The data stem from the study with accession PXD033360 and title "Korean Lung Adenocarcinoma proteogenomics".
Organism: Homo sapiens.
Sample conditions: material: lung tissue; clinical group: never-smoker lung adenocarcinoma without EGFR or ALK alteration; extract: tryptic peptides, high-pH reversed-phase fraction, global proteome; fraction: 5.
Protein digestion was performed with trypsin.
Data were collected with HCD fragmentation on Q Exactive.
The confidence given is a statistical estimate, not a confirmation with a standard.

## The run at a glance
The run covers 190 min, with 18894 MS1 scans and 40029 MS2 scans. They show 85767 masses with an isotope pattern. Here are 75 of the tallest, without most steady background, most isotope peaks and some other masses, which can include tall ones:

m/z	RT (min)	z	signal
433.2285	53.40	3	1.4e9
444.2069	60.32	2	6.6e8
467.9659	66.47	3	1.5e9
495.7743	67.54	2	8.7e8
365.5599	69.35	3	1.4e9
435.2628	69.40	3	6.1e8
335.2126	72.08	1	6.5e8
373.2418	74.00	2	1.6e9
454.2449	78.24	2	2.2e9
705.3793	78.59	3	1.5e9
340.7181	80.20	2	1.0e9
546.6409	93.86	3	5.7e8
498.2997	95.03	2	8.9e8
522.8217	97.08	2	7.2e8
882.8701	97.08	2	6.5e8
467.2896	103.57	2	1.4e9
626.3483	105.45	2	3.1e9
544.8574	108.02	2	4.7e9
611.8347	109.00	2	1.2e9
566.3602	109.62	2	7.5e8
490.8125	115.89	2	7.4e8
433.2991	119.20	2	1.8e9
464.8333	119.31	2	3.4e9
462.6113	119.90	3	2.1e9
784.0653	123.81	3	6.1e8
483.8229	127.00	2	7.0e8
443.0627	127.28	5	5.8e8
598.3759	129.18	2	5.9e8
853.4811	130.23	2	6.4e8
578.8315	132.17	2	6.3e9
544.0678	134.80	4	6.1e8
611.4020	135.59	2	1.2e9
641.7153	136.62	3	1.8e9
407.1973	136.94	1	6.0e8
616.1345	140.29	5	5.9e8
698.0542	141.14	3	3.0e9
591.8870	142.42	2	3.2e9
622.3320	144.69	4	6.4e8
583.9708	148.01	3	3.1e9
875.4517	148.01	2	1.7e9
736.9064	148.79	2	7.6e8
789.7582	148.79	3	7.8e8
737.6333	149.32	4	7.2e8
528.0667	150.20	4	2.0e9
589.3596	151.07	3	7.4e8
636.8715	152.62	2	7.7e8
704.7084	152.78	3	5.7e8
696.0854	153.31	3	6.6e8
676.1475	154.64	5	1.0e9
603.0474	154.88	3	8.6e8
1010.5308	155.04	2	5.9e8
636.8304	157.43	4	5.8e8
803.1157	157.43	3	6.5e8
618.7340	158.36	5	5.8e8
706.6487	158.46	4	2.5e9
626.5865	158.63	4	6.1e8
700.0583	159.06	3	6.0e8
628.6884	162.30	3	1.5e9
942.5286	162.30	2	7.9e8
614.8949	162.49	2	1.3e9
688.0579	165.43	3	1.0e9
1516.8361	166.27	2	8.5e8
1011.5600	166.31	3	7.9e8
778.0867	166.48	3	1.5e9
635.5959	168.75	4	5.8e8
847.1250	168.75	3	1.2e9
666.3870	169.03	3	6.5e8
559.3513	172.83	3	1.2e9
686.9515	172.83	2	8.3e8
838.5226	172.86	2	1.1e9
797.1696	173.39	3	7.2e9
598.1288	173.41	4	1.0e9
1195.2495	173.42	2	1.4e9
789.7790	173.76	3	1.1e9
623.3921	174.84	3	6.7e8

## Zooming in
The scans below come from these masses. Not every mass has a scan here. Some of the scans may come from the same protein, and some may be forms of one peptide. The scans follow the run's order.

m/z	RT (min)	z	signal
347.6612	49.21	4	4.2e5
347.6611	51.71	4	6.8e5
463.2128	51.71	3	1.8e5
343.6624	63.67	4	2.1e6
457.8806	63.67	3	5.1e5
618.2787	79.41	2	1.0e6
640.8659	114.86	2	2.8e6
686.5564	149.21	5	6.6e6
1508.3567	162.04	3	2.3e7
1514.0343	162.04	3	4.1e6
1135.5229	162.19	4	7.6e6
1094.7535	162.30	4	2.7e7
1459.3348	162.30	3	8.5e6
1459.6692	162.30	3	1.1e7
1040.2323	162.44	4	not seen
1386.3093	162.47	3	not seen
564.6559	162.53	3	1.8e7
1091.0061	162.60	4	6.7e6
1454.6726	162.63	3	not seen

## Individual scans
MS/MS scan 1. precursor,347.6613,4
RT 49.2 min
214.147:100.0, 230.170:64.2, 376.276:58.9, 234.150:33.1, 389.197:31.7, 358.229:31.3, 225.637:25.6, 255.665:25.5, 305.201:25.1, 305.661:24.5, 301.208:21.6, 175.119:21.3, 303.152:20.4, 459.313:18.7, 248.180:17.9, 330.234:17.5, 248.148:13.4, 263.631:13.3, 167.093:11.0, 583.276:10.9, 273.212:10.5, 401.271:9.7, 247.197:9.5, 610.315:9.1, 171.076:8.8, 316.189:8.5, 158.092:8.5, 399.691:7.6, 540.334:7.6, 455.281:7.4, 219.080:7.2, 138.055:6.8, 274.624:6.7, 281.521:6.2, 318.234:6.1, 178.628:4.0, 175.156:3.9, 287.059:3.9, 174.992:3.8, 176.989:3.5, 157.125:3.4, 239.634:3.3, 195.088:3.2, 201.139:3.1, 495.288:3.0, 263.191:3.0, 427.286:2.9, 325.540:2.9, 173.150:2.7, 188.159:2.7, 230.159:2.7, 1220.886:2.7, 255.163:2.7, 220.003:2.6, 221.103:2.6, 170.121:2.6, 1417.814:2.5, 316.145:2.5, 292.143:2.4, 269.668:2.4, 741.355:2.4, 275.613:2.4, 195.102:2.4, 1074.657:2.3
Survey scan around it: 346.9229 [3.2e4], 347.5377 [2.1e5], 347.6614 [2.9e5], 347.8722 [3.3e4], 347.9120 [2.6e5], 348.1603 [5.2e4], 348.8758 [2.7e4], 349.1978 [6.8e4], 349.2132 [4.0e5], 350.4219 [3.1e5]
Leading candidate: [TMT6plex]-QHDMGHM[Oxidation]MR (60%); [TMT6plex]-QHDMGHMM[Oxidation]R (30%); [TMT6plex]-QHDM[Oxidation]GHMMR (10%)
Peak assignments for the leading candidate: y1 (175.119), b1 (358.229), b2 (495.288), b2²⁺ (248.148), b3 (610.315), b3²⁺ (305.661), b4 (741.355), b5²⁺ (399.691), y1-NH3 (158.092), y3-CH4SO (389.197), y5-CH4SO (583.276), b2-NH3²⁺ (239.634), a1 (330.234), cleaved tag (230.170)

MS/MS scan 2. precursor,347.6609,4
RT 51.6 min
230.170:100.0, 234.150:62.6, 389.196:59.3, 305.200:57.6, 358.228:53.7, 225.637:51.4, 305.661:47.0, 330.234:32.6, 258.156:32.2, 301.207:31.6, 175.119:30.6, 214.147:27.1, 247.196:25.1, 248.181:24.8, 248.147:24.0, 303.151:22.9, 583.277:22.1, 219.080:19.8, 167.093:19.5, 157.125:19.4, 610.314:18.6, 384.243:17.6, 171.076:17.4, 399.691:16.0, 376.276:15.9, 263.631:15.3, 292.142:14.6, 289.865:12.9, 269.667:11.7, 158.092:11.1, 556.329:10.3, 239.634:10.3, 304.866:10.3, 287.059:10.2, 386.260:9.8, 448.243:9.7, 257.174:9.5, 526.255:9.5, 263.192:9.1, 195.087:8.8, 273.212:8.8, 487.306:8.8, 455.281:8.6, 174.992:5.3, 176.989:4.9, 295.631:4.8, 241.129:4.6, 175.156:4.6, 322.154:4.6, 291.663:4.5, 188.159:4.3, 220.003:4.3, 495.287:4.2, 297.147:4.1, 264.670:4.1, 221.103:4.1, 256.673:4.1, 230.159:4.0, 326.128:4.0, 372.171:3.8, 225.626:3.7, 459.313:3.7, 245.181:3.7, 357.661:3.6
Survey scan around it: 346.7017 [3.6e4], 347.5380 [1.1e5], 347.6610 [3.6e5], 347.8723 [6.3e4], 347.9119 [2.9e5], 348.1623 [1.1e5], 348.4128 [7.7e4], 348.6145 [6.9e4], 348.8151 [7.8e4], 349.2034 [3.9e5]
Leading candidate: [TMT6plex]-QHDMGHMM[Oxidation]R (90%); [TMT6plex]-QHDMGHM[Oxidation]MR (10%)
Peak assignments for the leading candidate: y1 (175.119), y2 (322.154), y4²⁺ (295.631), b1 (358.228), b2 (495.287), b2²⁺ (248.147), b3 (610.314), b3²⁺ (305.661), b5²⁺ (399.691), y1-NH3 (158.092), y2-CH4SO (258.156), y3-CH4SO (389.196), y4-CH4SO (526.255), y4-CH4SO²⁺ (263.631), y5-CH4SO (583.277), b2-NH3²⁺ (239.634), b3-NH3²⁺ (297.147), a1 (330.234), internal-MGH (326.128), cleaved tag (230.170)

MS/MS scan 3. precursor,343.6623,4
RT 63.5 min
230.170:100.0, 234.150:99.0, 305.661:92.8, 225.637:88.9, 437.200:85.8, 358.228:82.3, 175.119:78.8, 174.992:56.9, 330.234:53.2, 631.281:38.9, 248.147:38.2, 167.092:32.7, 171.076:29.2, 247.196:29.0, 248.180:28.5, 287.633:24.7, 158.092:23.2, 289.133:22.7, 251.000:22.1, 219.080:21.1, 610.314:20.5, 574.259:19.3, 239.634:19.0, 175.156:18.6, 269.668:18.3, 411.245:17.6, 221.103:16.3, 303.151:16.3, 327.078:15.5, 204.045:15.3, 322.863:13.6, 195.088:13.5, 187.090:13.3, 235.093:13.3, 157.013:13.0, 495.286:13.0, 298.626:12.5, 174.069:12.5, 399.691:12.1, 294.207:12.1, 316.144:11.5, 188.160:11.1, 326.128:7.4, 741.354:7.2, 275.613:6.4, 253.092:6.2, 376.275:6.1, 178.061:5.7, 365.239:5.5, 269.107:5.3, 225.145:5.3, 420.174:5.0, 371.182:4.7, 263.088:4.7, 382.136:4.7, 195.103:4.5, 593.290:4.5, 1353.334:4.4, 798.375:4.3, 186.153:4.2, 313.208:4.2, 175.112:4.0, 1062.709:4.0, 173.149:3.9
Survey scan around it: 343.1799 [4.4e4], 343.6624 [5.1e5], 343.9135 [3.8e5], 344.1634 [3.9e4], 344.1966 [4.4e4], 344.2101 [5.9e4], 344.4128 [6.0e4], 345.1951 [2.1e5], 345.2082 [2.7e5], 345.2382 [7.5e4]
Against scan 2, this peptide measures about 15.99 Da lighter. Recurring here: that scan's b1, b2, b2²⁺, b3, b3²⁺, b5²⁺ and y1. Shifted by that mass, divided by the ion's charge: scan 2's y4²⁺ to 287.633.
Leading candidate: [TMT6plex]-QHDMGHMMR (99%)
Peak assignments: y1 (175.119), y3 (437.200), y4 (574.259), y4²⁺ (287.633), y5 (631.281), y5²⁺ (316.144), b1 (358.228), b2 (495.286), b2²⁺ (248.147), b3 (610.314), b3²⁺ (305.661), b4 (741.354), b4²⁺ (371.182), b5 (798.375), b5²⁺ (399.691), y1-NH3 (158.092), y2-NH3 (289.133), y3-NH3 (420.174), b2-NH3²⁺ (239.634), b3-NH3 (593.290), a1 (330.234), internal-GH-CO (167.092), internal-GH (195.088), internal-MM-CO (235.093), internal-HD (253.092), internal-MM (263.088), internal-HM (269.107), internal-MGH (326.128), cleaved tag (230.170)

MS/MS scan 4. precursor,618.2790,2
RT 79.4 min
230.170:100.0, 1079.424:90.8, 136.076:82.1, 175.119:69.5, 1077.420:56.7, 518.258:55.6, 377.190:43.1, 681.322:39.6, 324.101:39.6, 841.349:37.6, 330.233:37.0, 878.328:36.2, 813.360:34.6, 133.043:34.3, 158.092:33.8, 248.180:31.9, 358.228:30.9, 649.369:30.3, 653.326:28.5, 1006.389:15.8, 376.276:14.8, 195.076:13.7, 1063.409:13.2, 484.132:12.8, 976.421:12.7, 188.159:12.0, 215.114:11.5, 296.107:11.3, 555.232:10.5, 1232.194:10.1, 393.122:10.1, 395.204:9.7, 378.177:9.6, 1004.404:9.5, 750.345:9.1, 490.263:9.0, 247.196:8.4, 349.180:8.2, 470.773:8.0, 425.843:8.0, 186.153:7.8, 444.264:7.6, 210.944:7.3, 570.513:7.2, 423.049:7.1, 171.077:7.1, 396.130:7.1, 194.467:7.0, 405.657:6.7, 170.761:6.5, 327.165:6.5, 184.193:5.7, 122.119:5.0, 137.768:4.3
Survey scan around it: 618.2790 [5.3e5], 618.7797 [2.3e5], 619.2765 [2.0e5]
Leading candidate: [TMT6plex]-QC[Carbamidomethyl]YC[Carbamidomethyl]YGR (99%)
Peak assignments: y1 (175.119), y3 (395.204), y4 (555.232), y6 (878.328), b1 (358.228), b2 (518.258), b3 (681.322), b4 (841.349), b5 (1004.404), y1-NH3 (158.092), y2-NH3 (215.114), y3-H2O (377.190), y3-NH3 (378.177), a1 (330.233), a2 (490.263), a3 (653.326), a4 (813.360), a5 (976.421), internal-C[Carbamidomethyl]Y-CO (296.107), internal-C[Carbamidomethyl]Y (324.101), internal-C[Carbamidomethyl]YC[Carbamidomethyl] (484.132), Imm-C(cam) (133.043), Imm-Y (136.076), cleaved tag (230.170)

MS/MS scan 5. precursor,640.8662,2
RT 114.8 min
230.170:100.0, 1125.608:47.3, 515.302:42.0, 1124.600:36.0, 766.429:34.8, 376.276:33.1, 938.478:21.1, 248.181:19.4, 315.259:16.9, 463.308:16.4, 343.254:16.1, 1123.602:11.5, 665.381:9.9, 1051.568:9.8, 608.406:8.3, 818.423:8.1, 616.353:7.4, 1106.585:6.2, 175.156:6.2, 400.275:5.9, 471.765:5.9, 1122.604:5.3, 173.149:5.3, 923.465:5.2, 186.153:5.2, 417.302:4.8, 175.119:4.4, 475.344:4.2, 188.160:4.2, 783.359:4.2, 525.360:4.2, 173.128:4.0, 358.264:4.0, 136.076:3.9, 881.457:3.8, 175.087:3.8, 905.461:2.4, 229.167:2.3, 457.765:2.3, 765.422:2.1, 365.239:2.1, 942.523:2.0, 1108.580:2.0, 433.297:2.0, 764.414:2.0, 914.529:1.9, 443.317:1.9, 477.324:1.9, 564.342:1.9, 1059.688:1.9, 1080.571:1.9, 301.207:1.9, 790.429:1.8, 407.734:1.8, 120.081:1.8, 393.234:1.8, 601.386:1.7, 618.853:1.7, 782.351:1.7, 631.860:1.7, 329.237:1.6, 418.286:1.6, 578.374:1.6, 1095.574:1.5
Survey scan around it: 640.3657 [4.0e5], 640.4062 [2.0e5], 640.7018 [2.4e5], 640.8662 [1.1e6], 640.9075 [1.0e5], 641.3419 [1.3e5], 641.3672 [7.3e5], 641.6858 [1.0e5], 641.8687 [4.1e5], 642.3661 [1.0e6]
Leading candidate: [TMT6plex]-IGDTW[Oxidation]SK[TMT6plex] (90%)
Peak assignments: y1 (376.276), y2 (463.308), y3 (665.381), y4 (766.429), y5 (881.457), y6 (938.478), b1 (343.254), b2 (400.275), b3 (515.302), b4 (616.353), b5 (818.423), b6 (905.461), y1-H2O (358.264), a1 (315.259), a5 (790.429), precursor-H2O²⁺ (631.860), cleaved tag (230.170)

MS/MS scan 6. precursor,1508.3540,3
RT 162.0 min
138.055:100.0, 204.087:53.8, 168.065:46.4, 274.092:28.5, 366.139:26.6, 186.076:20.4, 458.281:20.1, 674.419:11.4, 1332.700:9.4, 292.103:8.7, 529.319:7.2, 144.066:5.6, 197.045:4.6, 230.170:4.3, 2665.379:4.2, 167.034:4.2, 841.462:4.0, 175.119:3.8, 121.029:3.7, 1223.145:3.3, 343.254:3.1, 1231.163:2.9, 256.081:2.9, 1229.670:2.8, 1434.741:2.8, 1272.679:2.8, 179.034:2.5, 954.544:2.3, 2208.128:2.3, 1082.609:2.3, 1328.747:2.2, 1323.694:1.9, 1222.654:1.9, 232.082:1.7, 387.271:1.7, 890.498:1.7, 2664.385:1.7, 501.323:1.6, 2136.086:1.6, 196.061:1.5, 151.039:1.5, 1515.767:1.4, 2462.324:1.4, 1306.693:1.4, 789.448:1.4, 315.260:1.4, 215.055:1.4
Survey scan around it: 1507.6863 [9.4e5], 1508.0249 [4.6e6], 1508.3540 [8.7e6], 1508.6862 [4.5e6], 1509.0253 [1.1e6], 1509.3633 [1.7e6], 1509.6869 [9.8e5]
Leading candidate: [TMT6plex]-LDAPTNLQFVNETDSTVLVR carrying about 2061 Da of N-glycan of unsettled composition, taking the precursor as the M+1 isotope peak (90%)
Peak assignments: y1 (175.119), y3 (387.271), y6 (674.419), y7 (789.448), y8 (890.498), b1 (343.254), b2 (458.281), b3 (529.319), b6 (841.462), b7 (954.544), b8 (1082.609), b9 (1229.670), b10 (1328.747), a1 (315.260), a3 (501.323), oxonium HexNAc fragment (138.055), oxonium HexNAc fragment (144.066), oxonium HexNAc-2H2O (168.065), oxonium HexNAc-H2O (186.076), oxonium HexNAc (204.087), oxonium HexHexNAc (366.139), Y0²⁺ (1231.163), Y1²⁺ (1332.700), Y1 (2664.385), cleaved tag (230.170), Y1 13C (2665.379)

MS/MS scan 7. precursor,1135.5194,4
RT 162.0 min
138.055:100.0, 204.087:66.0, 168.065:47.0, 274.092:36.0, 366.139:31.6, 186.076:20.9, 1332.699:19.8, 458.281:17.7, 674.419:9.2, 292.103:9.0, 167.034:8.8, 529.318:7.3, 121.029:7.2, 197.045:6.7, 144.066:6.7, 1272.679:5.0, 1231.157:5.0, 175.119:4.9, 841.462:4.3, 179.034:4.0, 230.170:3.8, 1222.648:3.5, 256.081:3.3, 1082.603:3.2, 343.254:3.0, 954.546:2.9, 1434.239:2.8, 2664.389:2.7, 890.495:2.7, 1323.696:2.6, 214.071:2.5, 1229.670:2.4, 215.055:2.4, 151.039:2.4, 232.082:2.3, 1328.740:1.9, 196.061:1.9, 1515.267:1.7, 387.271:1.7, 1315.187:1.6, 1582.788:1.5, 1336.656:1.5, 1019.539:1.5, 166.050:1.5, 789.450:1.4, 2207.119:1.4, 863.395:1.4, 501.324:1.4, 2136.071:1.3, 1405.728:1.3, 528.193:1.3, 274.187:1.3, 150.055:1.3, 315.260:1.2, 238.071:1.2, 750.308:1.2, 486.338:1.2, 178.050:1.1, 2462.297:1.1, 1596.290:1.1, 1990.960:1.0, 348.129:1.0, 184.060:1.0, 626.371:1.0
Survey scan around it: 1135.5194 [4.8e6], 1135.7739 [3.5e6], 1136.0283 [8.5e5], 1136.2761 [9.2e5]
Leading candidate: [TMT6plex]-LDAPTNLQFVNETDSTVLVR with an N-glycan of about 2077 Da, composition not settled, taking the precursor as the M+1 isotope peak (90%)
Peak assignments: y1 (175.119), y2 (274.187), y3 (387.271), y4 (486.338), y6 (674.419), y7 (789.450), y8 (890.495), y9 (1019.539), b1 (343.254), b2 (458.281), b3 (529.318), b4 (626.371), b6 (841.462), b7 (954.546), b8 (1082.603), b9 (1229.670), b10 (1328.740), a1 (315.260), a3 (501.324), oxonium HexNAc fragment (138.055), oxonium HexNAc fragment (144.066), oxonium HexNAc-2H2O (168.065), oxonium HexNAc-H2O (186.076), oxonium HexNAc (204.087), oxonium HexHexNAc (366.139), oxonium Hex2HexNAc (528.193), Y0²⁺ (1231.157), Y1²⁺ (1332.699), Y1+Fuc²⁺ (1405.728), Y2²⁺ (1434.239), Y3²⁺ (1515.267), Y4²⁺ (1596.290), Y1 (2664.389), cleaved tag (230.170)

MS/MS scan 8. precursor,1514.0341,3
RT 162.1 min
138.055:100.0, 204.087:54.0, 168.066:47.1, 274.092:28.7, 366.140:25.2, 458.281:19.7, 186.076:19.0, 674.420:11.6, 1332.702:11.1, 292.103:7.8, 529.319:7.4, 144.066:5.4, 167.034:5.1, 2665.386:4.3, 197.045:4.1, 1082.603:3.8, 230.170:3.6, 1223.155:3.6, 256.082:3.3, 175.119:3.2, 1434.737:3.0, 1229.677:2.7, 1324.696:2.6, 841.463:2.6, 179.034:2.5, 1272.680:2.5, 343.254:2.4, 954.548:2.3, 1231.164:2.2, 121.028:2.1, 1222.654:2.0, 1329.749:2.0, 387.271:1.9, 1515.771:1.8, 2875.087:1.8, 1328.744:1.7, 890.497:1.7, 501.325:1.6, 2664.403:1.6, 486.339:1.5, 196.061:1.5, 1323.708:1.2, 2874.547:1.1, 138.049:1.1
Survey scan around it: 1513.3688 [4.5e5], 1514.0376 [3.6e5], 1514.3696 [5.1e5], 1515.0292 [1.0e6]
Leading candidate: [TMT6plex]-LDAPTNLQFVNETDSTVLVR with an N-glycan of about 2077 Da, composition not settled, taking the precursor as the M+2 isotope peak (90%)
Peak assignments: y1 (175.119), y3 (387.271), y4 (486.339), y6 (674.420), y8 (890.497), b1 (343.254), b2 (458.281), b3 (529.319), b6 (841.463), b7 (954.548), b8 (1082.603), b9 (1229.677), b10 (1328.744), a3 (501.325), oxonium HexNAc fragment (138.055), oxonium HexNAc fragment (144.066), oxonium HexNAc-2H2O (168.066), oxonium HexNAc-H2O (186.076), oxonium HexNAc (204.087), oxonium HexHexNAc (366.140), Y0²⁺ (1231.164), Y1²⁺ (1332.702), Y1 (2664.403), cleaved tag (230.170), b10 13C (1329.749), Y1 13C (2665.386)

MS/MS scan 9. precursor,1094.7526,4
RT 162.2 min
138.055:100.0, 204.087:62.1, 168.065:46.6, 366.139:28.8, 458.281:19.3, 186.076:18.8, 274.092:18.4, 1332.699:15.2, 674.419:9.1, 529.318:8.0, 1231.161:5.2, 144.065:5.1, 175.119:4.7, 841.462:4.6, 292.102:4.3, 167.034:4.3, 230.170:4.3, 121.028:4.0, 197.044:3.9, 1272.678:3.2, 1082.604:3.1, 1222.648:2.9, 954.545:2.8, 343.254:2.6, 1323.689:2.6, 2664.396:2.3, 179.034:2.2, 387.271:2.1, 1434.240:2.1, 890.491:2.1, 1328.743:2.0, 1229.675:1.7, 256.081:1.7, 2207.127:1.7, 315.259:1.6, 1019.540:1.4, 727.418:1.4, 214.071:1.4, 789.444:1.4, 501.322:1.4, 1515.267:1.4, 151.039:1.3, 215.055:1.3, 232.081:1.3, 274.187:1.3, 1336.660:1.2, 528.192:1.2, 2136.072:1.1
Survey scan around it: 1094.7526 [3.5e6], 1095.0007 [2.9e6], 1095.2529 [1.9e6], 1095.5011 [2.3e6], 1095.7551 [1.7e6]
Leading candidate: [TMT6plex]-LDAPTNLQFVN[Glycan:HexNAc4Hex5NeuAc1]ETDSTVLVR selected as M+1 (90%)
Peak assignments: y1 (175.119), y2 (274.187), y3 (387.271), y6 (674.419), y7 (789.444), y8 (890.491), y9 (1019.540), b1 (343.254), b2 (458.281), b3 (529.318), b5 (727.418), b6 (841.462), b7 (954.545), b8 (1082.604), b9 (1229.675), b10 (1328.743), a1 (315.259), a3 (501.322), oxonium HexNAc fragment (138.055), oxonium HexNAc fragment (144.065), oxonium HexNAc-2H2O (168.065), oxonium HexNAc-H2O (186.076), oxonium HexNAc (204.087), oxonium NeuAc-H2O (274.092), oxonium NeuAc (292.102), oxonium HexHexNAc (366.139), oxonium Hex2HexNAc (528.192), Y0²⁺ (1231.161), Y1²⁺ (1332.699), Y2²⁺ (1434.240), Y3²⁺ (1515.267), Y1 (2664.396), cleaved tag (230.170)

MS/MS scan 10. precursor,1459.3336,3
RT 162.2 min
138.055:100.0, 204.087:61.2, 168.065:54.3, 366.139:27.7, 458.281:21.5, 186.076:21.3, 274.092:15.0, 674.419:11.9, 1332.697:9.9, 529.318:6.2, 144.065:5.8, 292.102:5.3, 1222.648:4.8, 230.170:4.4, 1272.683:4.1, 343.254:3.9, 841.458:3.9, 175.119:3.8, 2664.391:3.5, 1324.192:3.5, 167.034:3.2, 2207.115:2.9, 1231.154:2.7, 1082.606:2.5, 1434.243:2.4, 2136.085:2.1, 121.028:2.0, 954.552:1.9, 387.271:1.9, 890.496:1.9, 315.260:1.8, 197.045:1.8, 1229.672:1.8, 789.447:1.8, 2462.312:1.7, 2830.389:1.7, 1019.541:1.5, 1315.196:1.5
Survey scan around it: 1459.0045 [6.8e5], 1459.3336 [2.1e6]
Leading candidate: [TMT6plex]-LDAPTNLQFVN[Glycan:HexNAc4Hex5NeuAc1]ETDSTVLVR selected as M+1 (90%)
Peak assignments: y1 (175.119), y3 (387.271), y6 (674.419), y7 (789.447), y8 (890.496), y9 (1019.541), b1 (343.254), b2 (458.281), b3 (529.318), b6 (841.458), b7 (954.552), b8 (1082.606), b9 (1229.672), a1 (315.260), oxonium HexNAc fragment (138.055), oxonium HexNAc fragment (144.065), oxonium HexNAc-2H2O (168.065), oxonium HexNAc-H2O (186.076), oxonium HexNAc (204.087), oxonium NeuAc-H2O (274.092), oxonium NeuAc (292.102), oxonium HexHexNAc (366.139), Y0²⁺ (1231.154), Y1²⁺ (1332.697), Y2²⁺ (1434.243), Y1 (2664.391), cleaved tag (230.170)

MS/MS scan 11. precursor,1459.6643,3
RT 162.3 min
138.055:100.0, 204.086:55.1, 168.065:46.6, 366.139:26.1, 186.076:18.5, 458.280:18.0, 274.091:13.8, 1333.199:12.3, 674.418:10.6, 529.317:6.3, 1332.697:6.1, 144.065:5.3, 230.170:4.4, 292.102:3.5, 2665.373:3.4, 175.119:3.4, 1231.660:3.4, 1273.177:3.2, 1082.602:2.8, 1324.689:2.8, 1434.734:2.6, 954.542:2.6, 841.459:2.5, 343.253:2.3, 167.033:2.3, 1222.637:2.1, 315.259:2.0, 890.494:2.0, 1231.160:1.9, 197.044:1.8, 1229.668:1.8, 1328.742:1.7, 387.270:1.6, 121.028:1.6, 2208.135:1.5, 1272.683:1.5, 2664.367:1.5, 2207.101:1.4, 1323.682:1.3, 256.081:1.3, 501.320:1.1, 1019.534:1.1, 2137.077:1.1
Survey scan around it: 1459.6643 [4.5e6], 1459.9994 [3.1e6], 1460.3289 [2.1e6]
Leading candidate: [TMT6plex]-LDAPTNLQFVN[Glycan:HexNAc4Hex5NeuAc1]ETDSTVLVR selected as M+2 (90%)
Peak assignments: y1 (175.119), y3 (387.270), y6 (674.418), y8 (890.494), y9 (1019.534), b1 (343.253), b2 (458.280), b3 (529.317), b6 (841.459), b7 (954.542), b8 (1082.602), b9 (1229.668), b10 (1328.742), a1 (315.259), a3 (501.320), oxonium HexNAc fragment (138.055), oxonium HexNAc fragment (144.065), oxonium HexNAc-2H2O (168.065), oxonium HexNAc-H2O (186.076), oxonium HexNAc (204.086), oxonium NeuAc-H2O (274.091), oxonium NeuAc (292.102), oxonium HexHexNAc (366.139), Y0²⁺ (1231.160), Y1²⁺ (1332.697), Y1 (2664.367), cleaved tag (230.170), Y0²⁺ 13C (1231.660), Y1²⁺ 13C (1333.199), Y1 13C (2665.373)

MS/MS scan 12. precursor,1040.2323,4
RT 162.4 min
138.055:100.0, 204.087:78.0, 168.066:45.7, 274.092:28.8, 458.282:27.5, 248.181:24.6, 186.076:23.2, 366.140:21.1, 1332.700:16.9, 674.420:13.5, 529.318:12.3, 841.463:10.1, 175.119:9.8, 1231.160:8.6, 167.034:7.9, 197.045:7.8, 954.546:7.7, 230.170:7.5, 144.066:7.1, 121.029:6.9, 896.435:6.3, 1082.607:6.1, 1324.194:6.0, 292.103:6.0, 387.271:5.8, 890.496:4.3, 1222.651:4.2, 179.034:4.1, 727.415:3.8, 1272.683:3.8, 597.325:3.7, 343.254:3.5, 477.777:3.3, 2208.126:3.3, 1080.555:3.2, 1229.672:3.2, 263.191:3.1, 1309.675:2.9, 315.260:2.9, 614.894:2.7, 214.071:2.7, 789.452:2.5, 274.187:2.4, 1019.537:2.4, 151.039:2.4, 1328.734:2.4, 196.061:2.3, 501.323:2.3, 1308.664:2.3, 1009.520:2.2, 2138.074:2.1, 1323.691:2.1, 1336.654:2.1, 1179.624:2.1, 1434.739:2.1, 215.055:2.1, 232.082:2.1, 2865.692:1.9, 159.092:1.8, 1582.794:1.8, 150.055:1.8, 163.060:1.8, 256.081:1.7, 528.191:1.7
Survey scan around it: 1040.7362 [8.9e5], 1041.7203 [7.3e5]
Leading candidate: [TMT6plex]-LDAPTNLQFVNETDSTVLVR carrying about 1696 Da of N-glycan of unsettled composition, taking the precursor as the M+1 isotope peak (90%)
Peak assignments: y1 (175.119), y2 (274.187), y3 (387.271), y6 (674.420), y7 (789.452), y8 (890.496), y9 (1019.537), b1 (343.254), b2 (458.282), b3 (529.318), b5 (727.415), b6 (841.463), b7 (954.546), b8 (1082.607), b9 (1229.672), b10 (1328.734), a1 (315.260), a3 (501.323), oxonium HexNAc fragment (138.055), oxonium HexNAc fragment (144.066), oxonium HexNAc-2H2O (168.066), oxonium HexNAc-H2O (186.076), oxonium HexNAc (204.087), oxonium HexHexNAc (366.140), oxonium Hex2HexNAc (528.191), Y0²⁺ (1231.160), Y1²⁺ (1332.700), cleaved tag (230.170)

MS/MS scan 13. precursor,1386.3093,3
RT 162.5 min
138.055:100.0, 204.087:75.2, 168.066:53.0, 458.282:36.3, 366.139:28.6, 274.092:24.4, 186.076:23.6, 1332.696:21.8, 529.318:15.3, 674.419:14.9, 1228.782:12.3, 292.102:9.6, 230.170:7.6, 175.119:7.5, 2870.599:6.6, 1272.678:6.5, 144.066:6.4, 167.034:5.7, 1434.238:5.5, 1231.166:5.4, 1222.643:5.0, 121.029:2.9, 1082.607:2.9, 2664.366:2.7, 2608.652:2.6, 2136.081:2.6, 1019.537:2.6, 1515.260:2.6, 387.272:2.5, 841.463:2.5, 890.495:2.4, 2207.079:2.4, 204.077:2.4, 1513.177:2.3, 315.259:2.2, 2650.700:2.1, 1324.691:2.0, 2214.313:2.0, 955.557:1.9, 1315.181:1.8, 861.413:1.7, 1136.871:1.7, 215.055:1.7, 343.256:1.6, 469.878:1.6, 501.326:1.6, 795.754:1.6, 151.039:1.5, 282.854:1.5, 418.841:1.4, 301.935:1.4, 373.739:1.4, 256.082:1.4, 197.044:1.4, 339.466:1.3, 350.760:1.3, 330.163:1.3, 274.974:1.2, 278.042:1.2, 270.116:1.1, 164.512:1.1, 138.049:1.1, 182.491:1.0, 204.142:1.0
Leading candidate: [TMT6plex]-LDAPTNLQFVNETDSTVLVR plus an N-glycan near 1696 Da; its composition is open (90%)
Peak assignments: y1 (175.119), y3 (387.272), y6 (674.419), y8 (890.495), y9 (1019.537), b1 (343.256), b2 (458.282), b3 (529.318), b6 (841.463), b8 (1082.607), a1 (315.259), a3 (501.326), oxonium HexNAc fragment (138.055), oxonium HexNAc fragment (144.066), oxonium HexNAc-2H2O (168.066), oxonium HexNAc-H2O (186.076), oxonium HexNAc (204.087), oxonium HexHexNAc (366.139), Y0²⁺ (1231.166), Y1²⁺ (1332.696), Y2²⁺ (1434.238), Y3²⁺ (1515.260), cleaved tag (230.170)

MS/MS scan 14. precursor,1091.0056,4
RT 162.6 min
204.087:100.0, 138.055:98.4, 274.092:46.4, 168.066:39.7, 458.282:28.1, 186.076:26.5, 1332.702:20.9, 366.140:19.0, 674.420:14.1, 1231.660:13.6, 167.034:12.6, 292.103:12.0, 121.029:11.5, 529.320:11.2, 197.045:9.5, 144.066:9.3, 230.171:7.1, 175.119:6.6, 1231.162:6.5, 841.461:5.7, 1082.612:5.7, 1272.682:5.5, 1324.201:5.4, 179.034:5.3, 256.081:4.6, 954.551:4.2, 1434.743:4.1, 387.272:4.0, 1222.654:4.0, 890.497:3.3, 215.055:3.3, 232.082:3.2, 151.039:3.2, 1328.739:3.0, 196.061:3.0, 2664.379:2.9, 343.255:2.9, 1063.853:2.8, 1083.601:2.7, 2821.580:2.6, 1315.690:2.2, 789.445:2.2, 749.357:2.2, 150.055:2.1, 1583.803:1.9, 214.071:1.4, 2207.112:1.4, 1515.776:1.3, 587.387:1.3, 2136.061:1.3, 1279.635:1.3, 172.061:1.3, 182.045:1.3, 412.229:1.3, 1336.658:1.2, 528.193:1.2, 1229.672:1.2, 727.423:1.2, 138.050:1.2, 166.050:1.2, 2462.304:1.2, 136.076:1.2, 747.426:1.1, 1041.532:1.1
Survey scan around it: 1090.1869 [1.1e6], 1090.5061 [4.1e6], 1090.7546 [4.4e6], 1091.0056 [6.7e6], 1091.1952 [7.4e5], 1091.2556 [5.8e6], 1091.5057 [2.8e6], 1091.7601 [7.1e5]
Leading candidate: [TMT6plex]-LDAPTNLQFVNETDSTVLVR with an N-glycan of about 1899 Da, composition not settled, taking the precursor as the M+1 isotope peak (90%)
Peak assignments: y1 (175.119), y3 (387.272), y5 (587.387), y6 (674.420), y7 (789.445), y8 (890.497), b1 (343.255), b2 (458.282), b3 (529.320), b5 (727.423), b6 (841.461), b7 (954.551), b8 (1082.612), b9 (1229.672), b10 (1328.739), oxonium HexNAc fragment (138.055), oxonium HexNAc fragment (144.066), oxonium HexNAc-2H2O (168.066), oxonium HexNAc-H2O (186.076), oxonium HexNAc (204.087), oxonium HexHexNAc (366.140), oxonium Hex2HexNAc (528.193), Y0²⁺ (1231.162), Y1²⁺ (1332.702), Y1 (2664.379), cleaved tag (230.171), Y0²⁺ 13C (1231.660)

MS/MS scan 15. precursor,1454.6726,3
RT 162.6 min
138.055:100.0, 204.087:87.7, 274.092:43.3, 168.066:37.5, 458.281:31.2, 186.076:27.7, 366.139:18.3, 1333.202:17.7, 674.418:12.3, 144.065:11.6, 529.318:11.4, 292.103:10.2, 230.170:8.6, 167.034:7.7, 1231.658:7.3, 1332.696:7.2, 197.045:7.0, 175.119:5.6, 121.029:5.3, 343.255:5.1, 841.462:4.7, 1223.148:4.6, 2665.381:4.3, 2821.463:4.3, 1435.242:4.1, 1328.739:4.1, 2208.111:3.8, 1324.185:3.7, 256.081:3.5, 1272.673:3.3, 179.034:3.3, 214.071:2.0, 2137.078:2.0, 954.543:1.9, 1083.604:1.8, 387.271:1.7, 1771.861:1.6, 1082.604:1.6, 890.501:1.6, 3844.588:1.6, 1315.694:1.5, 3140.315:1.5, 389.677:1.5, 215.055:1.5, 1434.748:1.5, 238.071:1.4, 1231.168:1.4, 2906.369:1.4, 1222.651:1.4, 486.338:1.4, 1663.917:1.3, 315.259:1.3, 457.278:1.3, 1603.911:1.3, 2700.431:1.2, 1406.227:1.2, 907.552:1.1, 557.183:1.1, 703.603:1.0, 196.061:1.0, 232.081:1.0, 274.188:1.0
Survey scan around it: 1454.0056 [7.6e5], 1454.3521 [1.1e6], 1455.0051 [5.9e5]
Leading candidate: [TMT6plex]-LDAPTNLQFVNETDSTVLVR, glycosylated (about 1899 Da of glycan, composition uncertain), taking the precursor as the M+2 isotope peak (90%)
Peak assignments: y1 (175.119), y2 (274.188), y3 (387.271), y4 (486.338), y6 (674.418), y8 (890.501), b1 (343.255), b2 (458.281), b3 (529.318), b6 (841.462), b7 (954.543), b8 (1082.604), b10 (1328.739), a1 (315.259), oxonium HexNAc fragment (138.055), oxonium HexNAc fragment (144.065), oxonium HexNAc-2H2O (168.066), oxonium HexNAc-H2O (186.076), oxonium HexNAc (204.087), oxonium HexHexNAc (366.139), Y0²⁺ (1231.168), Y1²⁺ (1332.696), cleaved tag (230.170), b8 13C (1083.604), Y1²⁺ 13C (1333.202)

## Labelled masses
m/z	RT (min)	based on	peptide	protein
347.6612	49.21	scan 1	[TMT6plex]-QHDMGHM[Oxidation]MR (site uncertain)	FN1
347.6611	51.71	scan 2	[TMT6plex]-QHDMGHMM[Oxidation]R (site uncertain)	FN1
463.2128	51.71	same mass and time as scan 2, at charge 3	[TMT6plex]-QHDMGHMM[Oxidation]R (site uncertain)	FN1
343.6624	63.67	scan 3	[TMT6plex]-QHDMGHMMR	FN1
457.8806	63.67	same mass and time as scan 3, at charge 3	[TMT6plex]-QHDMGHMMR	FN1
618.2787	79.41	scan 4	[TMT6plex]-QC[Carbamidomethyl]YC[Carbamidomethyl]YGR	FN1
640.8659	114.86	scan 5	[TMT6plex]-IGDTW[Oxidation]SK[TMT6plex]	FN1
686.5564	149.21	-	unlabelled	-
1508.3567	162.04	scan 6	[TMT6plex]-LDAPTNLQFVNETDSTVLVR carrying about 2061 Da of N-glycan of unsettled composition, taking the precursor as the M+1 isotope peak	FN1
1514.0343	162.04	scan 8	[TMT6plex]-LDAPTNLQFVNETDSTVLVR plus an N-glycan near 2077 Da; its composition is open, taking the precursor as the M+2 isotope peak	FN1
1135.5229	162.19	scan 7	[TMT6plex]-LDAPTNLQFVNETDSTVLVR carrying about 2077 Da of N-glycan of unsettled composition, taking the precursor as the M+1 isotope peak	FN1
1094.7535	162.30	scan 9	[TMT6plex]-LDAPTNLQFVN[Glycan:HexNAc4Hex5NeuAc1]ETDSTVLVR selected as M+1	FN1
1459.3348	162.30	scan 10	[TMT6plex]-LDAPTNLQFVN[Glycan:HexNAc4Hex5NeuAc1]ETDSTVLVR selected as M+1	FN1
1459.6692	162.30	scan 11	[TMT6plex]-LDAPTNLQFVN[Glycan:HexNAc4Hex5NeuAc1]ETDSTVLVR selected as M+2	FN1
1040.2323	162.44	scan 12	[TMT6plex]-LDAPTNLQFVNETDSTVLVR carrying about 1696 Da of N-glycan of unsettled composition, taking the precursor as the M+1 isotope peak	FN1
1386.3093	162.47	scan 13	[TMT6plex]-LDAPTNLQFVNETDSTVLVR plus an N-glycan near 1696 Da; its composition is open	FN1
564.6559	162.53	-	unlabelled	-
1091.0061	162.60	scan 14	[TMT6plex]-LDAPTNLQFVNETDSTVLVR carrying about 1899 Da of N-glycan of unsettled composition, taking the precursor as the M+1 isotope peak	FN1
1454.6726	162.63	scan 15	[TMT6plex]-LDAPTNLQFVNETDSTVLVR carrying about 1899 Da of N-glycan of unsettled composition, taking the precursor as the M+2 isotope peak	FN1

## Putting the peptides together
- Scans 1, 2, 3, 4, 5, 6, 7, 8, 9, 10, 11, 12, 13, 14 and 15: 4 peptides of Fibronectin (FN1, P02751). These scans cover residues 242-248, 487-495, 586-592 and 997-1016 of its 2477 residues.